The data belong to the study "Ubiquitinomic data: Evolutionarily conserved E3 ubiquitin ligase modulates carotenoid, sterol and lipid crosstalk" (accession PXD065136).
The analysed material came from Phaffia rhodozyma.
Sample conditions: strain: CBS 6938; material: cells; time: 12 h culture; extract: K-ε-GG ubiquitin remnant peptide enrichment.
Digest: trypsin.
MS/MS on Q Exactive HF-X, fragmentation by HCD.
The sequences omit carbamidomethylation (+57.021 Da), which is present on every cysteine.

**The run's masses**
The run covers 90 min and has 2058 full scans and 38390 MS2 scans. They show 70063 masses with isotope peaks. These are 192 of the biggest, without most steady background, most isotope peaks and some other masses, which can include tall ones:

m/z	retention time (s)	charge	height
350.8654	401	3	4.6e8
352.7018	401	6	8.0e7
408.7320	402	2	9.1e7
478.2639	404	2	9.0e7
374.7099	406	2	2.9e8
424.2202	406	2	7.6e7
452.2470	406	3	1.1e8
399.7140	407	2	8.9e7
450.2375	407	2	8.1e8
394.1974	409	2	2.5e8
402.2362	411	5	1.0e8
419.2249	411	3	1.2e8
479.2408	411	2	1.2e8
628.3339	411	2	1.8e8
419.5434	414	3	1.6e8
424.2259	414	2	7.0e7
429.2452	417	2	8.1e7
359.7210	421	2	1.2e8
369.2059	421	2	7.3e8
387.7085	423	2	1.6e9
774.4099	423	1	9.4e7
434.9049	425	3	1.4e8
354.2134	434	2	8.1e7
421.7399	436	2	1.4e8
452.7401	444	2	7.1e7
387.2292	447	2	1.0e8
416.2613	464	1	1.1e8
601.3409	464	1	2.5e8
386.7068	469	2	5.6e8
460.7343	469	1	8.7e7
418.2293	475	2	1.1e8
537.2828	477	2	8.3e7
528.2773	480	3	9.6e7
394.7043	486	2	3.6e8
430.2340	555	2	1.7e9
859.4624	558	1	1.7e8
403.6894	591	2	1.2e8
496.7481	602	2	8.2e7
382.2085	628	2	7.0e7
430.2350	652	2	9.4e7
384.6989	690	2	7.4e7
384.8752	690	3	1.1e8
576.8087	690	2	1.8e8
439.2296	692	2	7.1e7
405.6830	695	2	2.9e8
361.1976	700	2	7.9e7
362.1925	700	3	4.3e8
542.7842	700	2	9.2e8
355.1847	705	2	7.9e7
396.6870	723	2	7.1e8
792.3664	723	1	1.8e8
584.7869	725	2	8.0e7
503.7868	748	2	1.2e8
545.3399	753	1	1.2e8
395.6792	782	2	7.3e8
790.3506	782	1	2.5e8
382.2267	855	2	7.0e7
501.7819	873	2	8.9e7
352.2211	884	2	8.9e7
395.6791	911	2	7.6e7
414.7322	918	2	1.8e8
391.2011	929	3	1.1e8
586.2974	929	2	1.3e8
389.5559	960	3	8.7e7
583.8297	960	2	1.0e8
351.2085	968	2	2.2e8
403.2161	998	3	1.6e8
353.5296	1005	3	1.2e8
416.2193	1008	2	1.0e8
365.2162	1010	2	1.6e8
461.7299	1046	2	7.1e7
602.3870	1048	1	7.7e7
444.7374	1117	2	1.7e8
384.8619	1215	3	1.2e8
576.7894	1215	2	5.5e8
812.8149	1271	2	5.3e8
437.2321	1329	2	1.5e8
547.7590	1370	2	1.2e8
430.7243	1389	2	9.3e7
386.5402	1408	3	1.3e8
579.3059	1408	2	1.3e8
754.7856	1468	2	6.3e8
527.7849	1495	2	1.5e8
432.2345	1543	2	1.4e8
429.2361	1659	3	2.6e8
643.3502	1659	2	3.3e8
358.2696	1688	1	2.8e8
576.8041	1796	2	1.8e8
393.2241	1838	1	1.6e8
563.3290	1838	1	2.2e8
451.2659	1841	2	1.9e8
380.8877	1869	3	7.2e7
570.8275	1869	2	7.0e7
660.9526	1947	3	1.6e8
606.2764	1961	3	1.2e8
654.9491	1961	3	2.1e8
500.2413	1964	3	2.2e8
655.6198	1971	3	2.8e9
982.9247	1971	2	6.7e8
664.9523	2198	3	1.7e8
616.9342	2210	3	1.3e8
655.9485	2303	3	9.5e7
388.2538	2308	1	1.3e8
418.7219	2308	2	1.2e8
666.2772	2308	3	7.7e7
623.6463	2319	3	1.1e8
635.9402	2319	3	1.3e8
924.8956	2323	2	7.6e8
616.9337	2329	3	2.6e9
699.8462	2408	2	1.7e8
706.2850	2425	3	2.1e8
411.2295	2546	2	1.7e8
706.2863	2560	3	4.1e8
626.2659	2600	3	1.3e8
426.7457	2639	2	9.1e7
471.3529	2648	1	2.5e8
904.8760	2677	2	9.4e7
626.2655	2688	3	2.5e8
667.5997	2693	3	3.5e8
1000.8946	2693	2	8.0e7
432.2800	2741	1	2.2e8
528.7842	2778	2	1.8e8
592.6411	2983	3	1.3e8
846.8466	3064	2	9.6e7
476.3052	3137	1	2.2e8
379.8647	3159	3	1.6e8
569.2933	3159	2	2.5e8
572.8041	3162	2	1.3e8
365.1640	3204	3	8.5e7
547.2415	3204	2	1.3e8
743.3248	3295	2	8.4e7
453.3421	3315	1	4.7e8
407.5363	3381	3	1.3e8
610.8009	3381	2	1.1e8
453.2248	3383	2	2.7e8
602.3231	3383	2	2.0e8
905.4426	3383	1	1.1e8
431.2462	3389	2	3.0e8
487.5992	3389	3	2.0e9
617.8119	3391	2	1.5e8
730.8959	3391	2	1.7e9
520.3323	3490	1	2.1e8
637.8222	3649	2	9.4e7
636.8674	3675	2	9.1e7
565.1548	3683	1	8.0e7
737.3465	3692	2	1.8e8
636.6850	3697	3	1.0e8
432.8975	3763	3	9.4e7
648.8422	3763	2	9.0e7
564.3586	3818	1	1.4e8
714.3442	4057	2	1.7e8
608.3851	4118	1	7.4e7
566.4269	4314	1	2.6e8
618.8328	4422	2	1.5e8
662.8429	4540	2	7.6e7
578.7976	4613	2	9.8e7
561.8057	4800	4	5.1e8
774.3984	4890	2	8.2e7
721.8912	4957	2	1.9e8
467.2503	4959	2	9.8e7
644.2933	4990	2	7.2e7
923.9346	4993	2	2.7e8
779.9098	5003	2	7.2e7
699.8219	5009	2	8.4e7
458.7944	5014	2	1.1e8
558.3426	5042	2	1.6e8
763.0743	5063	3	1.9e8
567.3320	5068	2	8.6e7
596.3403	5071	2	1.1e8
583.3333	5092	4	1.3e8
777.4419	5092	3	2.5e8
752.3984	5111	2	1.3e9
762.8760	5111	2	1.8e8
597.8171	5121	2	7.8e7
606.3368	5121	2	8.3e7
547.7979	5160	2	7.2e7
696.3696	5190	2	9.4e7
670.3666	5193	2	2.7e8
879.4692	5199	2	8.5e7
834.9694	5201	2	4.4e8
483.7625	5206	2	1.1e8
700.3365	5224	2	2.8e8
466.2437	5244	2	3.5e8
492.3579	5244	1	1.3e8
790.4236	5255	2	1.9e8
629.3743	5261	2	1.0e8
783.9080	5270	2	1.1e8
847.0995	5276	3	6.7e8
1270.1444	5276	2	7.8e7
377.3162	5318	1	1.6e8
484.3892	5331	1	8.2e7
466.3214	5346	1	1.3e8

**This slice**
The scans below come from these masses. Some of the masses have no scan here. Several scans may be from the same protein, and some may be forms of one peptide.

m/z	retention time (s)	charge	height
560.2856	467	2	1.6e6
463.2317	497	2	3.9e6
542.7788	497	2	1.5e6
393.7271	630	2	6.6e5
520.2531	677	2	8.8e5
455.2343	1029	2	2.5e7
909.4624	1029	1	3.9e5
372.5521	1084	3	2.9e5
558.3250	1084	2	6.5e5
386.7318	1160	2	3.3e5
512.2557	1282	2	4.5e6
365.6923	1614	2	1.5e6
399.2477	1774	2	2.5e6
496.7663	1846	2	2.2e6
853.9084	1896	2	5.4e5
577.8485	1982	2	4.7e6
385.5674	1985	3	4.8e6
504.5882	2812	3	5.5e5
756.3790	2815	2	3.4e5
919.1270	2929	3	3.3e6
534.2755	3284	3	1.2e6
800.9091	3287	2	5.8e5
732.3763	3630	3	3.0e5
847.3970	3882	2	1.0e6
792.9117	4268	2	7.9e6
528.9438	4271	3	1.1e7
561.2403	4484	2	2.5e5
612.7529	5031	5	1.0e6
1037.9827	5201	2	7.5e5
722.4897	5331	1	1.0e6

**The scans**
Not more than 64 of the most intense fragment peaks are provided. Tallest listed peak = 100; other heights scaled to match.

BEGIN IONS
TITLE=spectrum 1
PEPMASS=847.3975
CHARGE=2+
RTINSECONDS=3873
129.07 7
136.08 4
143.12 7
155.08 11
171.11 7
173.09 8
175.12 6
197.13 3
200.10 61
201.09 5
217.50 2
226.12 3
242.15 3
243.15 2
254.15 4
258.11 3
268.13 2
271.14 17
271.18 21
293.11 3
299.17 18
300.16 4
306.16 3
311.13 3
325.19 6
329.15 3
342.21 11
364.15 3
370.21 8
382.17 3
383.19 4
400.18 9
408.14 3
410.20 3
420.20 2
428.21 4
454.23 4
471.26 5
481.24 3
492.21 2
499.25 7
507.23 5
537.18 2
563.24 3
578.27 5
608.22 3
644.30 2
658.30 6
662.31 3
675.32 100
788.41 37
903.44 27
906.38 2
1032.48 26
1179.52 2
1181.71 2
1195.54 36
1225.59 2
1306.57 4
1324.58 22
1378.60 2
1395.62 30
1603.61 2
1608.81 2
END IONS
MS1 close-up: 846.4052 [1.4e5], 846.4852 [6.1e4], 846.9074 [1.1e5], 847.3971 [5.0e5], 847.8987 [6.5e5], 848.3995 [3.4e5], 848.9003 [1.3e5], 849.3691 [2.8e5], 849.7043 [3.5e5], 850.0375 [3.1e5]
Putative IDs:
  GAAVAEYEDIPASNMR, probability 99%
Peak annotations: [(175.12, "y1"), (306.16, "y2"), (420.20, "y3"), (507.23, "y4"), (578.27, "y5"), (675.32, "y6"), (788.41, "y7"), (903.44, "y8"), (1032.48, "y9"), (1195.54, "y10"), (1324.58, "y11"), (1395.62, "y12"), (129.07, "b2"), (200.10, "b3"), (299.17, "b4"), (370.21, "b5"), (499.25, "b6"), (662.31, "b7"), (906.38, "b9"), (658.30, "y6-NH3"), (1306.57, "y11-H2O"), (1378.60, "y12-NH3"), (481.24, "b6-H2O"), (644.30, "b7-H2O"), (271.18, "a4"), (342.21, "a5"), (471.26, "a6"), (143.12, "int AV-CO"), (171.11, "int AV"), (173.09, "int AE-CO"), (201.09, "int AE"), (242.15, "int AAV"), (293.11, "int EY"), (300.16, "int VAE"), (364.15, "int AEY"), (408.14, "int YED"), (537.18, "int EYED"), (136.08, "immonium Y")]

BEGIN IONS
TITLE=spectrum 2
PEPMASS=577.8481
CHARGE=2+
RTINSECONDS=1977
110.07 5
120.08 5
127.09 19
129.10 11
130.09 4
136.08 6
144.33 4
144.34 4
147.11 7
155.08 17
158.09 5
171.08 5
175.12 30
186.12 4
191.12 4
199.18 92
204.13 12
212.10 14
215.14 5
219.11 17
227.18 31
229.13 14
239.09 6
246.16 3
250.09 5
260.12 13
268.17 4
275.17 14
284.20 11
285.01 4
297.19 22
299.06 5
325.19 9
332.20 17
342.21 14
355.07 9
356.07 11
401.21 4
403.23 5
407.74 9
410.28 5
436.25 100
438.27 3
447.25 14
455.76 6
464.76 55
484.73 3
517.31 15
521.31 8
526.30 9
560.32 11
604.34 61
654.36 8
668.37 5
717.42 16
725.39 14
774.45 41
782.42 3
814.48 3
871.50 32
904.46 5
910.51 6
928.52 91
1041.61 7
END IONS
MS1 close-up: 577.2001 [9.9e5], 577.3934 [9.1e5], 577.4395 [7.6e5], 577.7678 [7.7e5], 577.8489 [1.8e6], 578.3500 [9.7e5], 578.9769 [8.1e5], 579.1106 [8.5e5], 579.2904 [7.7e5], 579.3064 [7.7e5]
Putative IDs:
  LLGPGLSK[GG]AGK, probability 99%
Peak annotations: [(147.11, "y1"), (204.13, "y2"), (275.17, "y3"), (517.31, "y4"), (604.34, "y5"), (717.42, "y6"), (774.45, "y7"), (871.50, "y8"), (436.25, "y8(2+)"), (928.52, "y9"), (464.76, "y9(2+)"), (1041.61, "y10"), (521.31, "y10(2+)"), (227.18, "b2"), (284.20, "b3"), (438.27, "b5"), (129.10, "y1-H2O"), (130.09, "y1-NH3"), (186.12, "y2-H2O"), (910.51, "y9-H2O"), (455.76, "y9-H2O(2+)"), (199.18, "a2"), (410.28, "a5"), (127.09, "int GP-CO"), (155.08, "int GP"), (212.10, "int GPG"), (268.17, "int LGP"), (325.19, "int LGPG"), (401.21, "int SK[GG]A"), (668.37, "int PGLSK[GG]A")]

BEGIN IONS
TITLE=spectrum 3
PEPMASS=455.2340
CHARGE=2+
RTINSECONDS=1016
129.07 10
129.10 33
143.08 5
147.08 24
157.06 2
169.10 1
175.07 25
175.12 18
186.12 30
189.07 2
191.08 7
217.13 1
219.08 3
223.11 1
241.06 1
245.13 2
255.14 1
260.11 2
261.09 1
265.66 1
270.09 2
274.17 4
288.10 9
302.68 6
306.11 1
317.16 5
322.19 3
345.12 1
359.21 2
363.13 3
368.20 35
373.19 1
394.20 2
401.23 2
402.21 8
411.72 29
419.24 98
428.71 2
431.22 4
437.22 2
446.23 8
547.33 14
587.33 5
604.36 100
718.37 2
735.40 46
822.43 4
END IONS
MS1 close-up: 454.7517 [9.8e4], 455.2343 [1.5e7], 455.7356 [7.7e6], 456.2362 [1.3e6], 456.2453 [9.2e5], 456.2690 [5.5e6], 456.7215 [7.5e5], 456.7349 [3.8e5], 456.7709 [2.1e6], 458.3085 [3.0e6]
Putative IDs:
  SSMGKPFR, probability 99%
Peak annotations: [(175.12, "y1"), (322.19, "y2"), (419.24, "y3"), (547.33, "y4"), (274.17, "y4(2+)"), (604.36, "y5"), (302.68, "y5(2+)"), (735.40, "y6"), (368.20, "y6(2+)"), (822.43, "y7"), (411.72, "y7(2+)"), (175.07, "b2"), (306.11, "b3"), (363.13, "b4"), (401.23, "y3-H2O"), (402.21, "y3-NH3"), (265.66, "y4-NH3(2+)"), (587.33, "y5-NH3"), (718.37, "y6-NH3"), (157.06, "b2-H2O"), (288.10, "b3-H2O"), (345.12, "b4-H2O"), (147.08, "a2"), (446.23, "parent-H2O(2+)"), (186.12, "int GK"), (189.07, "int MG"), (191.08, "int SM-CO"), (217.13, "int PF-CO"), (219.08, "int SM"), (245.13, "int PF"), (317.16, "int MGK")]

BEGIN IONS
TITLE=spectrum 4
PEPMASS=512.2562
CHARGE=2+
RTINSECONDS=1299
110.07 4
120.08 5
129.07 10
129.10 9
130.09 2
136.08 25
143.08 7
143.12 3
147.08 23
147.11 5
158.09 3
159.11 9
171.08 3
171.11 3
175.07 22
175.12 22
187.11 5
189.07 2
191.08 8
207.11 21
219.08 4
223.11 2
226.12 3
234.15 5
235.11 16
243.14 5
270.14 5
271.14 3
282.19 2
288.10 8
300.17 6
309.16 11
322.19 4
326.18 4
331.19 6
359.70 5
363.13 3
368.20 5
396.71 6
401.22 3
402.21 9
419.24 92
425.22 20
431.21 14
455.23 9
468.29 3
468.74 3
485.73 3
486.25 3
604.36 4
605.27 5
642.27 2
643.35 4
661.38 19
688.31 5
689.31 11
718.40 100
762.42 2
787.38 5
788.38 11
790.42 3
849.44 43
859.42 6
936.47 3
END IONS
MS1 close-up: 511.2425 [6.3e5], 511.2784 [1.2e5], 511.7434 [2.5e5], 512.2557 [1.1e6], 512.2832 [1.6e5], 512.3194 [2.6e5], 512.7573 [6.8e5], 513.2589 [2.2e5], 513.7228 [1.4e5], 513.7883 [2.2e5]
Relative to scan 3, this peptide measures about 114.04 Da heavier. Recurring here: that scan's b2, b4, y1, y2 and y3. Shifted by that mass, divided by the ion's charge: that scan's y4 to 661.38, y4(2+) to 331.19, y5 to 718.40, y5(2+) to 359.70, y6 to 849.44.
Putative IDs:
  SSMGK[GG]PFR, probability 99%
Peak annotations: [(175.12, "y1"), (322.19, "y2"), (419.24, "y3"), (661.38, "y4"), (331.19, "y4(2+)"), (718.40, "y5"), (359.70, "y5(2+)"), (849.44, "y6"), (425.22, "y6(2+)"), (936.47, "y7"), (468.74, "y7(2+)"), (175.07, "b2"), (363.13, "b4"), (605.27, "b5"), (158.09, "y1-NH3"), (402.21, "y3-NH3"), (288.10, "b3-H2O"), (147.08, "a2"), (189.07, "int MG"), (191.08, "int SM-CO"), (219.08, "int SM"), (300.17, "int GK[GG]"), (431.21, "int MGK[GG]"), (120.08, "immonium F")]

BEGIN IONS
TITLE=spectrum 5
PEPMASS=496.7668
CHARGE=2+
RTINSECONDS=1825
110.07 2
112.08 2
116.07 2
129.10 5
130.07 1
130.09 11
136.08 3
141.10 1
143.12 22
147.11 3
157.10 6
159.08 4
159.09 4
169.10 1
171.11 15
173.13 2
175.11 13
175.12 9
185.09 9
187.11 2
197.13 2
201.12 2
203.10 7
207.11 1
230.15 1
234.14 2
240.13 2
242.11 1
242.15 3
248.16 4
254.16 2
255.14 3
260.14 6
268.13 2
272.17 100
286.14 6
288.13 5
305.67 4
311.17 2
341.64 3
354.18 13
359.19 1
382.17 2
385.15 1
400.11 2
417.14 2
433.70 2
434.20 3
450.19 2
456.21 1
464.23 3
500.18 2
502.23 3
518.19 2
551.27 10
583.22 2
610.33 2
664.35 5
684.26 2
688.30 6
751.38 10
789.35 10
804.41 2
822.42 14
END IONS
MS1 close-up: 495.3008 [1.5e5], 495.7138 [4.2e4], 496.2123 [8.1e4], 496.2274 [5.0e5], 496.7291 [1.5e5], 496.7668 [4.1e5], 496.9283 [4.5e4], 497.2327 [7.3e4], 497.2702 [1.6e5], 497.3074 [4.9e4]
Putative IDs:
  GLASISSETK, probability 99%
Peak annotations: [(147.11, "y1"), (248.16, "y2"), (464.23, "y4"), (551.27, "y5"), (664.35, "y6"), (751.38, "y7"), (822.42, "y8"), (171.11, "b2"), (242.15, "b3"), (129.10, "y1-H2O"), (130.09, "y1-NH3"), (230.15, "y2-H2O"), (359.19, "y3-H2O"), (804.41, "y8-H2O"), (311.17, "b4-H2O"), (143.12, "a2")]

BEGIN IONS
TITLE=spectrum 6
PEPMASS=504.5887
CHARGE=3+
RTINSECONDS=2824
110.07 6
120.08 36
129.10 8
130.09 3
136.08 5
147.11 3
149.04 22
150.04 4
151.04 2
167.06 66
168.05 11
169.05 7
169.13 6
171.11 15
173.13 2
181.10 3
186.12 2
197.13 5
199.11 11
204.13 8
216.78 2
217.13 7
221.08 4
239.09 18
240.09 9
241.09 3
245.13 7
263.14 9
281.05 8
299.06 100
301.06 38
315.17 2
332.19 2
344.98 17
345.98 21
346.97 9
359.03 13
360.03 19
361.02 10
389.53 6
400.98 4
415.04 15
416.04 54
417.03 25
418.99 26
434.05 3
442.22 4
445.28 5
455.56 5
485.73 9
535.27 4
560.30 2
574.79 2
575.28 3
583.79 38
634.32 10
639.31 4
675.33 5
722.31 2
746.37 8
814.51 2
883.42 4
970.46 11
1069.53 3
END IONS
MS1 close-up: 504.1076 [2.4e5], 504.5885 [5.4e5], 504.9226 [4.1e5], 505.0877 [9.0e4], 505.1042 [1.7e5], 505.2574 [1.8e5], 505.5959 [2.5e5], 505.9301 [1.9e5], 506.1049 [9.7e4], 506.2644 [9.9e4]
Putative IDs:
  FPTPVSHADDLQGK, probability 99%
Peak annotations: [(147.11, "y1"), (204.13, "y2"), (332.19, "y3"), (445.28, "y4"), (560.30, "y5"), (675.33, "y6"), (746.37, "y7"), (883.42, "y8"), (442.22, "y8(2+)"), (970.46, "y9"), (485.73, "y9(2+)"), (1069.53, "y10"), (535.27, "y10(2+)"), (583.79, "y11(2+)"), (389.53, "y11(3+)"), (634.32, "y12(2+)"), (455.56, "y13(3+)"), (245.13, "b2"), (129.10, "y1-H2O"), (130.09, "y1-NH3"), (186.12, "y2-H2O"), (315.17, "y3-NH3"), (574.79, "y11-H2O(2+)"), (575.28, "y11-NH3(2+)"), (217.13, "a2"), (110.07, "immonium H"), (120.08, "immonium F")]

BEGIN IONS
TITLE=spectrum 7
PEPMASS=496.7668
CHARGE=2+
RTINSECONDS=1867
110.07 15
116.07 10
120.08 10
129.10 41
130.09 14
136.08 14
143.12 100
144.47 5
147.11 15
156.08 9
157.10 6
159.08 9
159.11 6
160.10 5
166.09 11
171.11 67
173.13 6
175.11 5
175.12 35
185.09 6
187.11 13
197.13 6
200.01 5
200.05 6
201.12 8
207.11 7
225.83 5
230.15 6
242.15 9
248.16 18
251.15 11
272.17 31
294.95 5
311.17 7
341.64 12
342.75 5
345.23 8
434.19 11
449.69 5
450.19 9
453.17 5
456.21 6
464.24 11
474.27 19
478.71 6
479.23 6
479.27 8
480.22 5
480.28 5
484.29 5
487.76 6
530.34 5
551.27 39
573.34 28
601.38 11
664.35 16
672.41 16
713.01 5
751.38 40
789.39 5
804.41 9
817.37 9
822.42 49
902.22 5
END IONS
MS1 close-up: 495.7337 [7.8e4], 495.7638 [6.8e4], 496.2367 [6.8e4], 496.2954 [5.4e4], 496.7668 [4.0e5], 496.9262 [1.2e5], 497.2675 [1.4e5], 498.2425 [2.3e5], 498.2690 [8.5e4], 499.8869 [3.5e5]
Same precursor as scan 5. Shared peaks include that scan's b3, y1, y2, y4, y5, y6, y7 and y8.
Putative IDs:
  GLASISSETK, probability 99%
Peak annotations: [(147.11, "y1"), (248.16, "y2"), (464.24, "y4"), (551.27, "y5"), (664.35, "y6"), (751.38, "y7"), (822.42, "y8"), (171.11, "b2"), (242.15, "b3"), (129.10, "y1-H2O"), (130.09, "y1-NH3"), (230.15, "y2-H2O"), (804.41, "y8-H2O"), (311.17, "b4-H2O"), (143.12, "a2"), (487.76, "parent-H2O(2+)"), (159.08, "int AS"), (173.13, "int SI-CO"), (201.12, "int SI")]

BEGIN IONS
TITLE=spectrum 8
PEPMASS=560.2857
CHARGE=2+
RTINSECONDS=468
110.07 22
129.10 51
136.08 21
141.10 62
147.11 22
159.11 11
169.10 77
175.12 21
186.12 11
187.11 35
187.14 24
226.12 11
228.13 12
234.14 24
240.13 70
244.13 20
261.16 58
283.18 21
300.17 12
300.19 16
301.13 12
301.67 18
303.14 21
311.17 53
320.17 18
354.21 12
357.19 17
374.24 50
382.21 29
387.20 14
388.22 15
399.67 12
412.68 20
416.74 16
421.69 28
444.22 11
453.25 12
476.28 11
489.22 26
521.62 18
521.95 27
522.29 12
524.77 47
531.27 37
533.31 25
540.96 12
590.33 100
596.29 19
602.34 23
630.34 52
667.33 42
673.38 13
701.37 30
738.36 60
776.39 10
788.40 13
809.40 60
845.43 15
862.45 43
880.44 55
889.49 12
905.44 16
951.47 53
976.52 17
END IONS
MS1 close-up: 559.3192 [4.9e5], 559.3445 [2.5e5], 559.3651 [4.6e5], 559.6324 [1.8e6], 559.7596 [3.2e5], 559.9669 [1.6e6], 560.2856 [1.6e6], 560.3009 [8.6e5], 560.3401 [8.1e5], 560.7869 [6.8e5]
Putative IDs:
  APAAAAASSSTSK, probability 99%
Peak annotations: [(147.11, "y1"), (234.14, "y2"), (596.29, "y6"), (667.33, "y7"), (738.36, "y8"), (809.40, "y9"), (880.44, "y10"), (951.47, "y11"), (524.77, "y12(2+)"), (169.10, "b2"), (240.13, "b3"), (311.17, "b4"), (382.21, "b5"), (453.25, "b6"), (129.10, "y1-H2O"), (141.10, "a2"), (283.18, "a4"), (354.21, "a5")]

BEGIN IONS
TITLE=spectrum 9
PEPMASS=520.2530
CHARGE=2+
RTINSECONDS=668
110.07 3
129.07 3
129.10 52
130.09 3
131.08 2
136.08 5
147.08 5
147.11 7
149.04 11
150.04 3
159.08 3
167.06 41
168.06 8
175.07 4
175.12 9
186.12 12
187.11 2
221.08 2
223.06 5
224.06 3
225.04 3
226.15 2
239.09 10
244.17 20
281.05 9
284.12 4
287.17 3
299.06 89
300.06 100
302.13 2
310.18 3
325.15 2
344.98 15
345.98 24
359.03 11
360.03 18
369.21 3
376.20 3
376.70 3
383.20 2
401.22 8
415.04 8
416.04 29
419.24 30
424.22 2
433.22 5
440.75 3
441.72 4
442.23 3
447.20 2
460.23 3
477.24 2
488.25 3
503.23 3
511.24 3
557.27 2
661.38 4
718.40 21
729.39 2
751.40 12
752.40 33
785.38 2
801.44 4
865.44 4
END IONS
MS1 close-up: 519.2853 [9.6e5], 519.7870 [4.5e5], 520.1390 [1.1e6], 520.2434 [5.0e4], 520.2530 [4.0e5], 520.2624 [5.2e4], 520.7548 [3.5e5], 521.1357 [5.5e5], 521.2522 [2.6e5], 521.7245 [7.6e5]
Compared with scan 4, the neutral mass is about 15.99 Da heavier. Shared peaks include scan 4's b2, y1, y3, y4 and y5. Shifted by that mass, divided by the ion's charge: that scan's y6 to 865.44, y6(2+) to 433.22.
Putative IDs:
  SSM[Oxidation]GK[GG]PFR, probability 90%
Peak annotations: [(175.12, "y1"), (419.24, "y3"), (661.38, "y4"), (718.40, "y5"), (865.44, "y6"), (433.22, "y6(2+)"), (175.07, "b2"), (801.44, "y6-CH4SO"), (401.22, "y6-CH4SO(2+)"), (557.27, "b5-CH4SO"), (302.13, "b5-H2O(2+)"), (147.08, "a2"), (488.25, "parent-CH4SO(2+)")]

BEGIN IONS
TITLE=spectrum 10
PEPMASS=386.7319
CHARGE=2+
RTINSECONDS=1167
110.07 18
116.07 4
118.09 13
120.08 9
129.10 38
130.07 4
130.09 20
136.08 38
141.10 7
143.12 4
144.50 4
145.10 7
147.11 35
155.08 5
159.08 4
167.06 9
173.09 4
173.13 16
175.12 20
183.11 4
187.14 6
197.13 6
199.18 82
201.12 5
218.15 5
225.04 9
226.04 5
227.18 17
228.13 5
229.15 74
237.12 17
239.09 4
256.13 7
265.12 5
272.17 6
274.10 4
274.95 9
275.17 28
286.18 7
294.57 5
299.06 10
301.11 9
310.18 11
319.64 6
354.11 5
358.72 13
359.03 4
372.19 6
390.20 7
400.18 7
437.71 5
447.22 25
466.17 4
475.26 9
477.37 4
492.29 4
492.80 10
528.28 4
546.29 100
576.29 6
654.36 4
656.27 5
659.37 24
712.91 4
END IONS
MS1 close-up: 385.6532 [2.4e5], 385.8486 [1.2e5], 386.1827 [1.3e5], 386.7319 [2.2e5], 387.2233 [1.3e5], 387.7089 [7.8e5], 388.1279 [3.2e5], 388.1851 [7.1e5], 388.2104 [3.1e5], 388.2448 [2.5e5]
Putative IDs:
  IIVGDGAK, probability 99%
Peak annotations: [(147.11, "y1"), (218.15, "y2"), (275.17, "y3"), (390.20, "y4"), (447.22, "y5"), (546.29, "y6"), (659.37, "y7"), (227.18, "b2"), (129.10, "y1-H2O"), (130.09, "y1-NH3"), (201.12, "y2-NH3"), (372.19, "y4-H2O"), (528.28, "y6-H2O"), (199.18, "a2"), (301.11, "int GDGA")]

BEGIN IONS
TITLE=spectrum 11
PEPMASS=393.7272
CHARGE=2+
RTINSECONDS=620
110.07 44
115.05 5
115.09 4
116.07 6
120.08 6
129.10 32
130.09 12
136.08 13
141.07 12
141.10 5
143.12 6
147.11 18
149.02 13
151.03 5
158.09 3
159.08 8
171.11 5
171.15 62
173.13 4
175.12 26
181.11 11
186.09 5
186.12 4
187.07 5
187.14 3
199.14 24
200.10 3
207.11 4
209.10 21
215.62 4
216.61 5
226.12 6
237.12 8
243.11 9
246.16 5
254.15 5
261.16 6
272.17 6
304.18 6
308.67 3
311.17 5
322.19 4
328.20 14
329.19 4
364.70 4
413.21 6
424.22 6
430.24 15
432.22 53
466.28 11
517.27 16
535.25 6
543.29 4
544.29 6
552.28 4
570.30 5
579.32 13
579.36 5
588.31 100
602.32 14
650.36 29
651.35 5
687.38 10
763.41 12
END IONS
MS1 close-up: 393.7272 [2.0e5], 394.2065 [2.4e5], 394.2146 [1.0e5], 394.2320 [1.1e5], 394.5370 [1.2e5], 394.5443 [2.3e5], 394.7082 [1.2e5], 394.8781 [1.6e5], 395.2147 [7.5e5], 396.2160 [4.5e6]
Putative IDs:
  VVASPSAR, probability 99%
Peak annotations: [(175.12, "y1"), (246.16, "y2"), (430.24, "y4"), (215.62, "y4(2+)"), (517.27, "y5"), (588.31, "y6"), (687.38, "y7"), (199.14, "b2"), (158.09, "y1-NH3"), (413.21, "y4-NH3"), (207.11, "y4-NH3(2+)"), (570.30, "y6-H2O"), (171.15, "a2")]

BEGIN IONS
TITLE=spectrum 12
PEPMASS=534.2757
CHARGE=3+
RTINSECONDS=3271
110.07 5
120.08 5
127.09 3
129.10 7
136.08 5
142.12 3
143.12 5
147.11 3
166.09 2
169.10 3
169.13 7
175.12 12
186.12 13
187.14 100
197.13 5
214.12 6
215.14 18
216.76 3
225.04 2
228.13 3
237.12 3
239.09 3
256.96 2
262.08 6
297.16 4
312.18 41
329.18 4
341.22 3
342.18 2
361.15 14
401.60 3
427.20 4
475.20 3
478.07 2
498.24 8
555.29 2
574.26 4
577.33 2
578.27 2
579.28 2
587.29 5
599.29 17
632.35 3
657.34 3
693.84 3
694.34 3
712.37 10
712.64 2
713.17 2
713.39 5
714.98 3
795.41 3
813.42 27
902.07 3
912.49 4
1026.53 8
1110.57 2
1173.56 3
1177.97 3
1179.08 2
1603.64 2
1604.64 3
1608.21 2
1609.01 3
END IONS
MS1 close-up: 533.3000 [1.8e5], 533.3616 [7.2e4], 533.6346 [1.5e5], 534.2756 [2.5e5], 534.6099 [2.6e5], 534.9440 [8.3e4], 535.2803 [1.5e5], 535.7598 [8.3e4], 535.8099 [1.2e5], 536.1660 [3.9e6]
Putative IDs:
  TINVM[Oxidation]NVTLTADHR, probability 99%
Peak annotations: [(175.12, "y1"), (312.18, "y2"), (427.20, "y3"), (498.24, "y4"), (599.29, "y5"), (712.37, "y6"), (813.42, "y7"), (912.49, "y8"), (1026.53, "y9"), (1173.56, "y10"), (587.29, "y10(2+)"), (693.84, "y12(2+)"), (215.14, "b2"), (329.18, "b3"), (795.41, "y7-H2O"), (555.29, "y10-CH4SO(2+)"), (197.13, "b2-H2O"), (187.14, "a2"), (186.12, "int NV-CO"), (214.12, "int NV"), (228.13, "int IN"), (262.08, "int M[Oxidation]N"), (361.15, "int NVM[Oxidation]"), (475.20, "int NVM[Oxidation]N"), (110.07, "immonium H"), (694.34, "y12(2+) isotope")]

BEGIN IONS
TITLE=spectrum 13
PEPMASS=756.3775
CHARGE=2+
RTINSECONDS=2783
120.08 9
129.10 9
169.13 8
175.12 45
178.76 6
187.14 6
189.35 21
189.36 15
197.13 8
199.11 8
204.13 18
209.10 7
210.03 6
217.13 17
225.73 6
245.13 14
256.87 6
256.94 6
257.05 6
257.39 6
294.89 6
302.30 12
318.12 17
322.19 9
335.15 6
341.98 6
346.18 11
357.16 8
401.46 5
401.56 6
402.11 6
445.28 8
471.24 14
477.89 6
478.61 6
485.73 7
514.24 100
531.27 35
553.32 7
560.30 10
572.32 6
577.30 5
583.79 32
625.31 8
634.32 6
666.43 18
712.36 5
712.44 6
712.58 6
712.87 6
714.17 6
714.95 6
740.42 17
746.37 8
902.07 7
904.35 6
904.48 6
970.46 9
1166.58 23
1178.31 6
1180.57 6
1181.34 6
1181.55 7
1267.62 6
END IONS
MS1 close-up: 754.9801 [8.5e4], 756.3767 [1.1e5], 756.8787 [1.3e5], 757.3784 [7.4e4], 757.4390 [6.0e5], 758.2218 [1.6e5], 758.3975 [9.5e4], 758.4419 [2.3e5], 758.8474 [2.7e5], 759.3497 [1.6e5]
Same neutral mass as scan 6, at another charge. Recurring here: scan 6's y2, y4, y5, y7, y9, y9(2+), y11(2+) and y12(2+).
Putative IDs:
  FPTPVSHADDLQGK, probability 99%
Peak annotations: [(204.13, "y2"), (445.28, "y4"), (560.30, "y5"), (746.37, "y7"), (970.46, "y9"), (485.73, "y9(2+)"), (1166.58, "y11"), (583.79, "y11(2+)"), (1267.62, "y12"), (634.32, "y12(2+)"), (245.13, "b2"), (346.18, "b3"), (1180.57, "b11"), (129.10, "y1-H2O"), (625.31, "y12-H2O(2+)"), (217.13, "a2"), (120.08, "immonium F")]

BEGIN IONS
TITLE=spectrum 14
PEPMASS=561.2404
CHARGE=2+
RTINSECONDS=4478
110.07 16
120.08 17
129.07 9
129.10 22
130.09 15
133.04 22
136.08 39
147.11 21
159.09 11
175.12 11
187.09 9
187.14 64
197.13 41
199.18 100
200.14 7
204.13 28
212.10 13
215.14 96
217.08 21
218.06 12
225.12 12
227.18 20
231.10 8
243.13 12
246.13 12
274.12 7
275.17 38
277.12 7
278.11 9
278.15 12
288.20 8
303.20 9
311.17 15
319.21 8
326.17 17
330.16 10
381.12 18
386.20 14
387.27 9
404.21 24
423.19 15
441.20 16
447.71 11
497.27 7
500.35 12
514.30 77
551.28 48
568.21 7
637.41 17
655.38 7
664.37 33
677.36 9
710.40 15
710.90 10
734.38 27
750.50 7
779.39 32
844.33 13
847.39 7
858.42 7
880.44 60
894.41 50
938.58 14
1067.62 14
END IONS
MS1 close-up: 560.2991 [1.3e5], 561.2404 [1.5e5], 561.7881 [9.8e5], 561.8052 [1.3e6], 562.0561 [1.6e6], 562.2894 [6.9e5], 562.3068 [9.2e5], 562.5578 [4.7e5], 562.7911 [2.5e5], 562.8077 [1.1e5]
Putative IDs: no confident match
Several fragments fit a peptide of similar m/z: EITDLFEAGK (2+, m/z 561.79): y1 147.11, y2 204.13, b2 243.13, y3 275.17, y4 404.21, y5 551.28, y6 664.37, y7 779.39, y8 880.44

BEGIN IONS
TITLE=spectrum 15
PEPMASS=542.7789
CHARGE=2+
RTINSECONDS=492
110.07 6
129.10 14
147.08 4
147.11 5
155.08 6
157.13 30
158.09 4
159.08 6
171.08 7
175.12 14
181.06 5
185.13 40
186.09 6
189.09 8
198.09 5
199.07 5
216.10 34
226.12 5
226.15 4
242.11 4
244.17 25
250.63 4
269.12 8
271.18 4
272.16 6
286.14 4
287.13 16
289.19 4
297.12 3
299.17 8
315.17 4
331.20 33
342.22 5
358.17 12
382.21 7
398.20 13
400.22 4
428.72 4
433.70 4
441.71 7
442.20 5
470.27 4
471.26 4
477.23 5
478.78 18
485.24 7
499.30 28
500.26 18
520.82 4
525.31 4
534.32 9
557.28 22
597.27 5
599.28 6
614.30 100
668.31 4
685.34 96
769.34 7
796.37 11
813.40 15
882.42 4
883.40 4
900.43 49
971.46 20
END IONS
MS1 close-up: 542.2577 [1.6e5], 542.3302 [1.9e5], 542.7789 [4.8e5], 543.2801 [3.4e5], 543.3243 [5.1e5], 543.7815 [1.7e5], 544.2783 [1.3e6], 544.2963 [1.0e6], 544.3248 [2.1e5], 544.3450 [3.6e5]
Putative IDs:
  IASQAGGPNNR, probability 99%
Peak annotations: [(175.12, "y1"), (500.26, "y4"), (557.28, "y5"), (614.30, "y6"), (685.34, "y7"), (813.40, "y8"), (900.43, "y9"), (971.46, "y10"), (185.13, "b2"), (272.16, "b3"), (400.22, "b4"), (471.26, "b5"), (158.09, "y1-NH3"), (597.27, "y6-NH3"), (668.31, "y7-NH3"), (796.37, "y8-NH3"), (882.42, "y9-H2O"), (883.40, "y9-NH3"), (441.71, "y9-H2O(2+)"), (442.20, "y9-NH3(2+)"), (477.23, "y10-H2O(2+)"), (382.21, "b4-H2O"), (157.13, "a2"), (244.17, "a3"), (155.08, "int GP"), (159.08, "int AS"), (186.09, "int AGG"), (198.09, "int SQ-H2O"), (216.10, "int SQ"), (269.12, "int GPN"), (287.13, "int ASQ"), (358.17, "int ASQA")]

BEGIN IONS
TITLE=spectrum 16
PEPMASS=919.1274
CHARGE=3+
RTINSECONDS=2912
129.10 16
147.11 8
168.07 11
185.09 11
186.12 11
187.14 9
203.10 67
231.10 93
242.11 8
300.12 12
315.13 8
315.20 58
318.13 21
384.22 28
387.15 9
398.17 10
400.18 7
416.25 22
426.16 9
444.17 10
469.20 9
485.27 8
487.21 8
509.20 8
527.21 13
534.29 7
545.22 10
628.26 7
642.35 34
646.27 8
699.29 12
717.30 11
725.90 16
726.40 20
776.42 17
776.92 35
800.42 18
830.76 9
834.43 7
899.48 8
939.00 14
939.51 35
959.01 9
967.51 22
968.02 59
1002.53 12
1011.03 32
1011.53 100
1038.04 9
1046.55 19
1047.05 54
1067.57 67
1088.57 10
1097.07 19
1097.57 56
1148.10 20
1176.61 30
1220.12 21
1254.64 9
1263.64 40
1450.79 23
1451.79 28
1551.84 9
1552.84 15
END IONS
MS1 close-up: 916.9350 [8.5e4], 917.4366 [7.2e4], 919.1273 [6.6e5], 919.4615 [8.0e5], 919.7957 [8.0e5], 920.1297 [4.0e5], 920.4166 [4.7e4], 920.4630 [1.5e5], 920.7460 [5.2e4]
Putative IDs:
  TESSGTTASGPLDTPTGKPAVGTPETPAK, probability 99%
Peak annotations: [(147.11, "y1"), (315.20, "y3"), (416.25, "y4"), (642.35, "y6"), (800.42, "y8"), (899.48, "y9"), (1067.57, "y11"), (534.29, "y11(2+)"), (1450.79, "y15"), (725.90, "y15(2+)"), (1551.84, "y16"), (776.42, "y16(2+)"), (939.00, "y19(2+)"), (967.51, "y20(2+)"), (1011.03, "y21(2+)"), (1046.55, "y22(2+)"), (1097.07, "y23(2+)"), (231.10, "b2"), (318.13, "b3"), (129.10, "y1-H2O"), (1002.53, "y21-NH3(2+)"), (1038.04, "y22-NH3(2+)"), (300.12, "b3-H2O"), (387.15, "b4-H2O"), (444.17, "b5-H2O"), (545.22, "b6-H2O"), (646.27, "b7-H2O"), (717.30, "b8-H2O"), (203.10, "a2"), (186.12, "int GK"), (242.11, "int SGP"), (384.22, "int PTGK"), (726.40, "y15(2+) isotope"), (1451.79, "y15 isotope"), (1552.84, "y16 isotope")]

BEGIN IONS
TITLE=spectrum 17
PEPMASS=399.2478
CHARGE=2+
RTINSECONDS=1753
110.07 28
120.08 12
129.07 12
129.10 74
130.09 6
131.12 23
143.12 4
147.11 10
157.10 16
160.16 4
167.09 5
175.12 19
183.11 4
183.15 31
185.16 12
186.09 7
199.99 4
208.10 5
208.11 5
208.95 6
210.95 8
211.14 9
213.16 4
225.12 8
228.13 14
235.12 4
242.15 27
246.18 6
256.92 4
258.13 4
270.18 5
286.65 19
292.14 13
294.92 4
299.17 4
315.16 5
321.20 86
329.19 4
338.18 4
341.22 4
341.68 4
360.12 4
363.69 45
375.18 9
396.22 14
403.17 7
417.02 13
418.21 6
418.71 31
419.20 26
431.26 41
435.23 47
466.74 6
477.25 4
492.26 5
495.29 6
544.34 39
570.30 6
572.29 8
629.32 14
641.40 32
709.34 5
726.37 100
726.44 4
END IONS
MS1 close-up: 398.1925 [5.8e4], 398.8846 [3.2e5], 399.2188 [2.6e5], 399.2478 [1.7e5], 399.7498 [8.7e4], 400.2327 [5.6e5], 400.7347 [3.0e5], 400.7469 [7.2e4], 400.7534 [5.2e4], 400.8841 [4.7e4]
Putative IDs:
  GVPLGQVK, probability 80%
Peak annotations: [(147.11, "y1"), (246.18, "y2"), (431.26, "y4"), (544.34, "y5"), (641.40, "y6"), (321.20, "y6(2+)"), (157.10, "b2"), (130.09, "y1-NH3"), (129.10, "a2"), (299.17, "int LGQ"), (396.22, "int PLGQ"), (495.29, "int PLGQV")]
Probably co-isolated: AGVLQPGHPYR (3+, m/z 398.88): b2 129.07, y1 175.12, b3 228.13, y2 338.18, b4 341.22, y3 435.23, y4 572.29, y5 629.32, y6 726.37

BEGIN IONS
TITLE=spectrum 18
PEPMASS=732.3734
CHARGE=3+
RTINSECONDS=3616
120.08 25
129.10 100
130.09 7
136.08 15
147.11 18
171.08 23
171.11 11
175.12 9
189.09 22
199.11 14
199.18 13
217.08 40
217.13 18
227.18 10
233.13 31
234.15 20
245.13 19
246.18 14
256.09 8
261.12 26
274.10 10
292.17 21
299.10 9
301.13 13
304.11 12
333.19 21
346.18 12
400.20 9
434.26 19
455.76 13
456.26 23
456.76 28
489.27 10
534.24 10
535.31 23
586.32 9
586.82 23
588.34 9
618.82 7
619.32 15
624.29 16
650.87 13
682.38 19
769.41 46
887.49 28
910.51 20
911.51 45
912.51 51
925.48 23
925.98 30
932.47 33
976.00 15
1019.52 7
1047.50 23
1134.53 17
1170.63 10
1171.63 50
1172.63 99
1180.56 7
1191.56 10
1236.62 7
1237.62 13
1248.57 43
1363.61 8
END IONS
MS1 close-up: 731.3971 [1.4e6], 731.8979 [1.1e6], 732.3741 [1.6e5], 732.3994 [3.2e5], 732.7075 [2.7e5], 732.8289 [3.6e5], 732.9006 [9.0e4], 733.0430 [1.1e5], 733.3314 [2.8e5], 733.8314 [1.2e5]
Relative to scan 6, this peptide measures about 683.35 Da heavier. The peaks in common include scan 6's b2 and y1. Shifted by that mass, divided by the ion's charge: scan 6's y2 to 887.49 (y7 here), y11(2+) to 925.48 (y16(2+) here), y12(2+) to 976.00 (y17(2+) here).
Putative IDs:
  FPTPVSHADDLQGK[GG]VNEVK, probability 99%
Peak annotations: [(147.11, "y1"), (246.18, "y2"), (489.27, "y4"), (588.34, "y5"), (887.49, "y7"), (925.48, "y16(2+)"), (976.00, "y17(2+)"), (245.13, "b2"), (346.18, "b3"), (534.24, "b10(2+)"), (1180.56, "b11"), (129.10, "y1-H2O"), (130.09, "y1-NH3"), (217.13, "a2"), (120.08, "immonium F"), (925.98, "y16(2+) isotope")]
Probably co-isolated: TDGGSDYSFTSLSK (2+, m/z 732.83): b2 217.08, y2 234.15, b3 274.10, y4 434.26, y5 535.31, y6 682.38, y7 769.41, y8 932.47, y9 1047.50, y10 1134.53, y11 1191.56, y12 1248.57

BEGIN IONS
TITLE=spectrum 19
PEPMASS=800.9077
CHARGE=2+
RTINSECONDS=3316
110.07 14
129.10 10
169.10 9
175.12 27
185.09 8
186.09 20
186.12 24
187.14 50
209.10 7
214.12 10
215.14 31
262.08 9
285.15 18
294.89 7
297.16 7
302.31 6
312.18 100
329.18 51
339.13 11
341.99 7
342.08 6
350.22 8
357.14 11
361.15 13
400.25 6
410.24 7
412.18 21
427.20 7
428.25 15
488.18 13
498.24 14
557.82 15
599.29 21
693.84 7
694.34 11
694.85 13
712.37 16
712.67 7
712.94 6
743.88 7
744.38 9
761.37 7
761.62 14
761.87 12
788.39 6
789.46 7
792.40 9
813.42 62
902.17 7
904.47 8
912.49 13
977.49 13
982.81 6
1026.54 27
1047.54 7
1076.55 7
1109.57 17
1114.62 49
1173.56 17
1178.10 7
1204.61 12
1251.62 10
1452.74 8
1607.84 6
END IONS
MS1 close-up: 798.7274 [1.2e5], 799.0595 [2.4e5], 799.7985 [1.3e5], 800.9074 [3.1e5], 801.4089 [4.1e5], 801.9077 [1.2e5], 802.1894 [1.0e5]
Same neutral mass as scan 12, in a different charge state. The peaks in common include scan 12's y4, y5, y6, y7, y8, y9, y10 and y12(2+).
Putative IDs:
  TINVM[Oxidation]NVTLTADHR, probability 99%
Peak annotations: [(175.12, "y1"), (312.18, "y2"), (427.20, "y3"), (498.24, "y4"), (599.29, "y5"), (712.37, "y6"), (813.42, "y7"), (912.49, "y8"), (1026.54, "y9"), (1173.56, "y10"), (693.84, "y12(2+)"), (215.14, "b2"), (329.18, "b3"), (428.25, "b4"), (788.39, "b7"), (1109.57, "y10-CH4SO"), (410.24, "b4-H2O"), (187.14, "a2"), (400.25, "a4"), (792.40, "parent-NH3(2+)"), (186.12, "int NV-CO"), (214.12, "int NV"), (262.08, "int M[Oxidation]N"), (361.15, "int NVM[Oxidation]"), (110.07, "immonium H"), (694.34, "y12(2+) isotope"), (694.85, "y12(2+) 2nd isotope")]

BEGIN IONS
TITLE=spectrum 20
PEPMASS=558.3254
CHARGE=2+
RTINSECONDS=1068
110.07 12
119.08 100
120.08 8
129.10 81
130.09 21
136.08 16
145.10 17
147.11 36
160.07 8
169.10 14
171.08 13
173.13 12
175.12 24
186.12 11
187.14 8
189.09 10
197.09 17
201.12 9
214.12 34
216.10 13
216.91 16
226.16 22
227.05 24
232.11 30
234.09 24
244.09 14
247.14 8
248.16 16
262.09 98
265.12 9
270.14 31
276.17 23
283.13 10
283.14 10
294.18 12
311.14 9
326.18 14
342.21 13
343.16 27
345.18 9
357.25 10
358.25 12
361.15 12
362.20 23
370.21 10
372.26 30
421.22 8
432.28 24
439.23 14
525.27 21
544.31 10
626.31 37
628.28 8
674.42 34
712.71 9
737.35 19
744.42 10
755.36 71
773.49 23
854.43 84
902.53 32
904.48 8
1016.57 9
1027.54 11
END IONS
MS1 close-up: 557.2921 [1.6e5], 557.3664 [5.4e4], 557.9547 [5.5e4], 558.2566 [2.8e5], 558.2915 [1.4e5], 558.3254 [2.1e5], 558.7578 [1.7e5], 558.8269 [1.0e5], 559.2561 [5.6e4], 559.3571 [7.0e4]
Putative IDs:
  VNEVK[GG]ATIK, probability 99%
Peak annotations: [(147.11, "y1"), (432.28, "y4"), (674.42, "y5"), (773.49, "y6"), (902.53, "y7"), (1016.57, "y8"), (214.12, "b2"), (343.16, "b3"), (129.10, "y1-H2O"), (130.09, "y1-NH3"), (197.09, "b2-NH3"), (186.12, "a2")]
Probably co-isolated: TCVETYNTK (2+, m/z 558.26): y2 248.16, b2 262.09, b3 361.15, y3 362.20, y4 525.27, y5 626.31, y6 755.36, y7 854.43

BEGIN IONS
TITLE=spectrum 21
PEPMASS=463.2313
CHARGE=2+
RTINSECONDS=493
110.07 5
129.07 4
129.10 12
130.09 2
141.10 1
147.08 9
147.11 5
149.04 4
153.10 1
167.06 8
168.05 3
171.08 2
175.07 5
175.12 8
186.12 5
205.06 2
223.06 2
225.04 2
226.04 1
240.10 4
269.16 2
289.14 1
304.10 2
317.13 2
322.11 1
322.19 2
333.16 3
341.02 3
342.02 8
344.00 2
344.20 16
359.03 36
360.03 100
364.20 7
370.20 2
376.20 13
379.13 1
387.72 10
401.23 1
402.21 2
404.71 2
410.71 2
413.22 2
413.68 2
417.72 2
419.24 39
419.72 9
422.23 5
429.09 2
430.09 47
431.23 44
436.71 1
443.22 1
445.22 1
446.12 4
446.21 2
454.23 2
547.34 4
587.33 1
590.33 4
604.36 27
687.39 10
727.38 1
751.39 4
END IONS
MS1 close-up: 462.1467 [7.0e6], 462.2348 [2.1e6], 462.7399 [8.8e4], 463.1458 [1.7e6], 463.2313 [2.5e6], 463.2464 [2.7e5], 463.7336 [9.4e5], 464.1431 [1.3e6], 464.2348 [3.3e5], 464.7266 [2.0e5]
Relative to scan 3, this peptide measures about 15.99 Da heavier. The peaks in common include that scan's b2, y1, y2, y3, y4 and y5. Moved by the same mass, divided by the ion's charge: that scan's b3 to 322.11, b4 to 379.13, y6 to 751.39, y6(2+) to 376.20, y7(2+) to 419.72.
Putative IDs:
  SSM[Oxidation]GKPFR, probability 99%
Peak annotations: [(175.12, "y1"), (322.19, "y2"), (419.24, "y3"), (547.34, "y4"), (604.36, "y5"), (751.39, "y6"), (376.20, "y6(2+)"), (419.72, "y7(2+)"), (175.07, "b2"), (322.11, "b3"), (379.13, "b4"), (401.23, "y3-H2O"), (402.21, "y3-NH3"), (587.33, "y5-NH3"), (687.39, "y6-CH4SO"), (344.20, "y6-CH4SO(2+)"), (387.72, "y7-CH4SO(2+)"), (410.71, "y7-H2O(2+)"), (304.10, "b3-H2O"), (443.22, "b5-CH4SO"), (147.08, "a2"), (431.23, "parent-CH4SO(2+)"), (454.23, "parent-H2O(2+)"), (333.16, "int M[Oxidation]GK")]

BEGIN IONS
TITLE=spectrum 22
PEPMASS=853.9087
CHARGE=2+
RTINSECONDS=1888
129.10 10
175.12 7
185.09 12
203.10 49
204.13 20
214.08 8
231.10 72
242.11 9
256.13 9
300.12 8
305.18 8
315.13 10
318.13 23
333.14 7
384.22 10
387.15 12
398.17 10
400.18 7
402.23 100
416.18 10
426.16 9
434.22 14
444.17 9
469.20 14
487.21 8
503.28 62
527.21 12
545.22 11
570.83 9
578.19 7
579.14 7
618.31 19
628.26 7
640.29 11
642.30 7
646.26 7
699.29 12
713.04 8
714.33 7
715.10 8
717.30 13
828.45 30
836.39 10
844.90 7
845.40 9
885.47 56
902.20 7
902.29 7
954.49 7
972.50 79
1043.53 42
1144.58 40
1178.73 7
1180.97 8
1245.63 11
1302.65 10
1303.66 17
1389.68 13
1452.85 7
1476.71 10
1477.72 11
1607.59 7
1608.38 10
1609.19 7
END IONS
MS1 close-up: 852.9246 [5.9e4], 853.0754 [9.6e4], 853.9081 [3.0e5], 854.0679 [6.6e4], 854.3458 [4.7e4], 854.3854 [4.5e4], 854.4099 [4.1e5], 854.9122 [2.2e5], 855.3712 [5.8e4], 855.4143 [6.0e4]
Against scan 16, this peptide measures about 1048.56 Da lighter. The peaks in common include scan 16's b2 and b3. Shifted by that mass: scan 16's y15 to 402.23 (y4 here), y16 to 503.28 (y5 here).
Putative IDs:
  TESSGTTASGPLDTPTGK, probability 99%
Peak annotations: [(204.13, "y2"), (305.18, "y3"), (402.23, "y4"), (503.28, "y5"), (618.31, "y6"), (828.45, "y8"), (885.47, "y9"), (972.50, "y10"), (1043.53, "y11"), (1144.58, "y12"), (1245.63, "y13"), (1302.65, "y14"), (1389.68, "y15"), (1476.71, "y16"), (231.10, "b2"), (318.13, "b3"), (129.10, "y1-H2O"), (384.22, "y4-H2O"), (954.49, "y10-H2O"), (300.12, "b3-H2O"), (387.15, "b4-H2O"), (444.17, "b5-H2O"), (545.22, "b6-H2O"), (646.26, "b7-H2O"), (717.30, "b8-H2O"), (203.10, "a2"), (844.90, "parent-H2O(2+)"), (242.11, "int SGP"), (256.13, "int PTG"), (333.14, "int SSGT"), (845.40, "parent-H2O(2+) isotope"), (1477.72, "y16 isotope")]

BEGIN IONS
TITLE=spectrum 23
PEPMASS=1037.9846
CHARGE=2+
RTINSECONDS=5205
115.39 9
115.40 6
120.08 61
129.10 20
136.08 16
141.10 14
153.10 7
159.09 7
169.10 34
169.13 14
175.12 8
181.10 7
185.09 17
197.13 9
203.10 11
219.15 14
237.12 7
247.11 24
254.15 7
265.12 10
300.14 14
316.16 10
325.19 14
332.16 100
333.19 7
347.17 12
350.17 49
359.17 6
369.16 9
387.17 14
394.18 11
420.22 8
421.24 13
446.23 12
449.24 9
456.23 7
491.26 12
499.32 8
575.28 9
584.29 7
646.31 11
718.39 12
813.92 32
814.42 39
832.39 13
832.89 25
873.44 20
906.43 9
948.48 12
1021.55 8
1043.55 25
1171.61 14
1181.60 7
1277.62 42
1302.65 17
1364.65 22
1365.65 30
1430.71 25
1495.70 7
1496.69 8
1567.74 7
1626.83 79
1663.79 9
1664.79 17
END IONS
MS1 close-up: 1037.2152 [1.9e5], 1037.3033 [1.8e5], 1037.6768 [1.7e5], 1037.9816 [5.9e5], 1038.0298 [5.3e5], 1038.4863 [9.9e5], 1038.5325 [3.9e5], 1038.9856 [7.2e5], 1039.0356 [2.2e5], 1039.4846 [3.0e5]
Putative IDs:
  YTFPAMSPTMTEGGIASWK, probability 99%
Peak annotations: [(333.19, "y2"), (420.22, "y3"), (491.26, "y4"), (718.39, "y7"), (948.48, "y9"), (1277.62, "y12"), (1364.65, "y13"), (1495.70, "y14"), (1663.79, "y16"), (832.39, "y16(2+)"), (265.12, "b2"), (129.10, "y1-H2O"), (316.16, "y2-NH3"), (247.11, "b2-H2O"), (394.18, "b3-H2O"), (237.12, "a2"), (300.14, "int PAM"), (387.17, "int PAMS"), (120.08, "immonium F"), (136.08, "immonium Y"), (159.09, "immonium W"), (832.89, "y16(2+) isotope"), (1365.65, "y13 isotope"), (1496.69, "y14 isotope"), (1664.79, "y16 isotope")]

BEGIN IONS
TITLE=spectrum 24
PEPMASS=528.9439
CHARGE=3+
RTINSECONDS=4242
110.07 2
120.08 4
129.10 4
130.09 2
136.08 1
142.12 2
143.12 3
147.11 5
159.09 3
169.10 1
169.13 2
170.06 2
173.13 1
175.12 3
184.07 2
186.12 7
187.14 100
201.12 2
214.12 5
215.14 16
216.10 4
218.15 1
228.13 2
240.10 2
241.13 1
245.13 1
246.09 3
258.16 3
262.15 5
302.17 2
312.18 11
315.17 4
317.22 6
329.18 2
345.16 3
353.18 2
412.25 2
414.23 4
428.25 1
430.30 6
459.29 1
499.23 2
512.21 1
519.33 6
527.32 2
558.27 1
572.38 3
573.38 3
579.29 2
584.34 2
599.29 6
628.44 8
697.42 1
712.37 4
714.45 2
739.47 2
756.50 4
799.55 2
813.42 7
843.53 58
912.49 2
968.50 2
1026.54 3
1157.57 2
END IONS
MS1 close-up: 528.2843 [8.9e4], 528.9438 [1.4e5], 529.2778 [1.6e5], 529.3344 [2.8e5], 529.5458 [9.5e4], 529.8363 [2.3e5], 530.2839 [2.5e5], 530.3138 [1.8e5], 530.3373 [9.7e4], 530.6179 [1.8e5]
Compared with scan 19, this peptide measures about 15.99 Da lighter. Recurring here: scan 19's b4, y1, y2, y5, y6, y7, y8 and y9. Shifted by that mass: scan 19's y10 to 1157.57.
Putative IDs:
  TINVMNVTLTADHR, probability 99%
Peak annotations: [(175.12, "y1"), (312.18, "y2"), (599.29, "y5"), (712.37, "y6"), (813.42, "y7"), (912.49, "y8"), (1026.54, "y9"), (1157.57, "y10"), (579.29, "y10(2+)"), (215.14, "b2"), (329.18, "b3"), (428.25, "b4"), (187.14, "a2"), (173.13, "int VT-CO"), (186.12, "int NV-CO"), (201.12, "int VT"), (214.12, "int NV"), (228.13, "int IN"), (246.09, "int MN"), (315.17, "int NVT"), (345.16, "int NVM"), (110.07, "immonium H")]
Probably co-isolated: TISQVVIGLK (2+, m/z 529.33): y1 147.11, b3 302.17, y3 317.22, y4 430.30, y6 628.44, y7 756.50, y8 843.53

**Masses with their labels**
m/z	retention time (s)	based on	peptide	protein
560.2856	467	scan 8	APAAAAASSSTSK	Acetyltransferase component of pyruvate dehydrogenase complex (A0A0F7SEG7)
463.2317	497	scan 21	SSM[Oxidation]GKPFR	Ribosomal protein (A0A0F7SE76)
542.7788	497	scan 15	IASQAGGPNNR	Acetyltransferase component of pyruvate dehydrogenase complex (A0A0F7SEG7)
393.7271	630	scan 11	VVASPSAR	Acetyltransferase component of pyruvate dehydrogenase complex (A0A0F7SEG7)
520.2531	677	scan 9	SSM[Oxidation]GK[GG]PFR	Ribosomal protein (A0A0F7SE76)
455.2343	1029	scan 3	SSMGKPFR	Ribosomal protein (A0A0F7SE76)
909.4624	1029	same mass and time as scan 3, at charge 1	SSMGKPFR	Ribosomal protein (A0A0F7SE76)
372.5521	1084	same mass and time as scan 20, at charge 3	VNEVK[GG]ATIK	Ribosomal protein (A0A0F7SE76)
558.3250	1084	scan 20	VNEVK[GG]ATIK	Ribosomal protein (A0A0F7SE76)
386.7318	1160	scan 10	IIVGDGAK	Acetyltransferase component of pyruvate dehydrogenase complex (A0A0F7SEG7)
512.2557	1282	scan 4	SSMGK[GG]PFR	Ribosomal protein (A0A0F7SE76)
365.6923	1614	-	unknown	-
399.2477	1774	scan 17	GVPLGQVK (uncertain)	Acetyltransferase component of pyruvate dehydrogenase complex (A0A0F7SEG7), if the peptide is right
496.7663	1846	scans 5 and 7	GLASISSETK	Acetyltransferase component of pyruvate dehydrogenase complex (A0A0F7SEG7)
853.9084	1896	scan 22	TESSGTTASGPLDTPTGK	Acetyltransferase component of pyruvate dehydrogenase complex (A0A0F7SEG7)
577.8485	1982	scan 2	LLGPGLSK[GG]AGK	Ribosomal protein (A0A0F7SE76)
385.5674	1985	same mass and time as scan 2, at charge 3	LLGPGLSK[GG]AGK	Ribosomal protein (A0A0F7SE76)
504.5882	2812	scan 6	FPTPVSHADDLQGK	Ribosomal protein (A0A0F7SE76)
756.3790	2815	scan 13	FPTPVSHADDLQGK	Ribosomal protein (A0A0F7SE76)
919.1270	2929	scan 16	TESSGTTASGPLDTPTGKPAVGTPETPAK	Acetyltransferase component of pyruvate dehydrogenase complex (A0A0F7SEG7)
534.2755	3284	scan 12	TINVM[Oxidation]NVTLTADHR	Acetyltransferase component of pyruvate dehydrogenase complex (A0A0F7SEG7)
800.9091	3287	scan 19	TINVM[Oxidation]NVTLTADHR	Acetyltransferase component of pyruvate dehydrogenase complex (A0A0F7SEG7)
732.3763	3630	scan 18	FPTPVSHADDLQGK[GG]VNEVK	Ribosomal protein (A0A0F7SE76)
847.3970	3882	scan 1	GAAVAEYEDIPASNMR	Acetyltransferase component of pyruvate dehydrogenase complex (A0A0F7SEG7)
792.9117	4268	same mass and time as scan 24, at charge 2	TINVMNVTLTADHR	Acetyltransferase component of pyruvate dehydrogenase complex (A0A0F7SEG7)
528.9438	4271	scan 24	TINVMNVTLTADHR	Acetyltransferase component of pyruvate dehydrogenase complex (A0A0F7SEG7)
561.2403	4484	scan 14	unknown	-
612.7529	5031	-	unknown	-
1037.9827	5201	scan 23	YTFPAMSPTMTEGGIASWK	Acetyltransferase component of pyruvate dehydrogenase complex (A0A0F7SEG7)
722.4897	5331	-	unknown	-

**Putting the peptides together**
- Scans 1, 5, 7, 8, 10, 11, 12, 15, 16, 19, 22, 23 and 24: 10 peptides of Acetyltransferase component of pyruvate dehydrogenase complex (A0A0F7SEG7, Phaffia rhodozyma). These scans cover residues 31-49, 85-92, 142-170, 174-192, 224-252, 357-366 and 433-446 of its 472 residues. Scan 17 may belong here too.
- Scans 2, 3, 4, 6, 9, 13, 18, 20 and 21: 5 peptides of Ribosomal protein (A0A0F7SE76, Phaffia rhodozyma). These scans cover residues 125-158 and 210-217 of its 219 residues.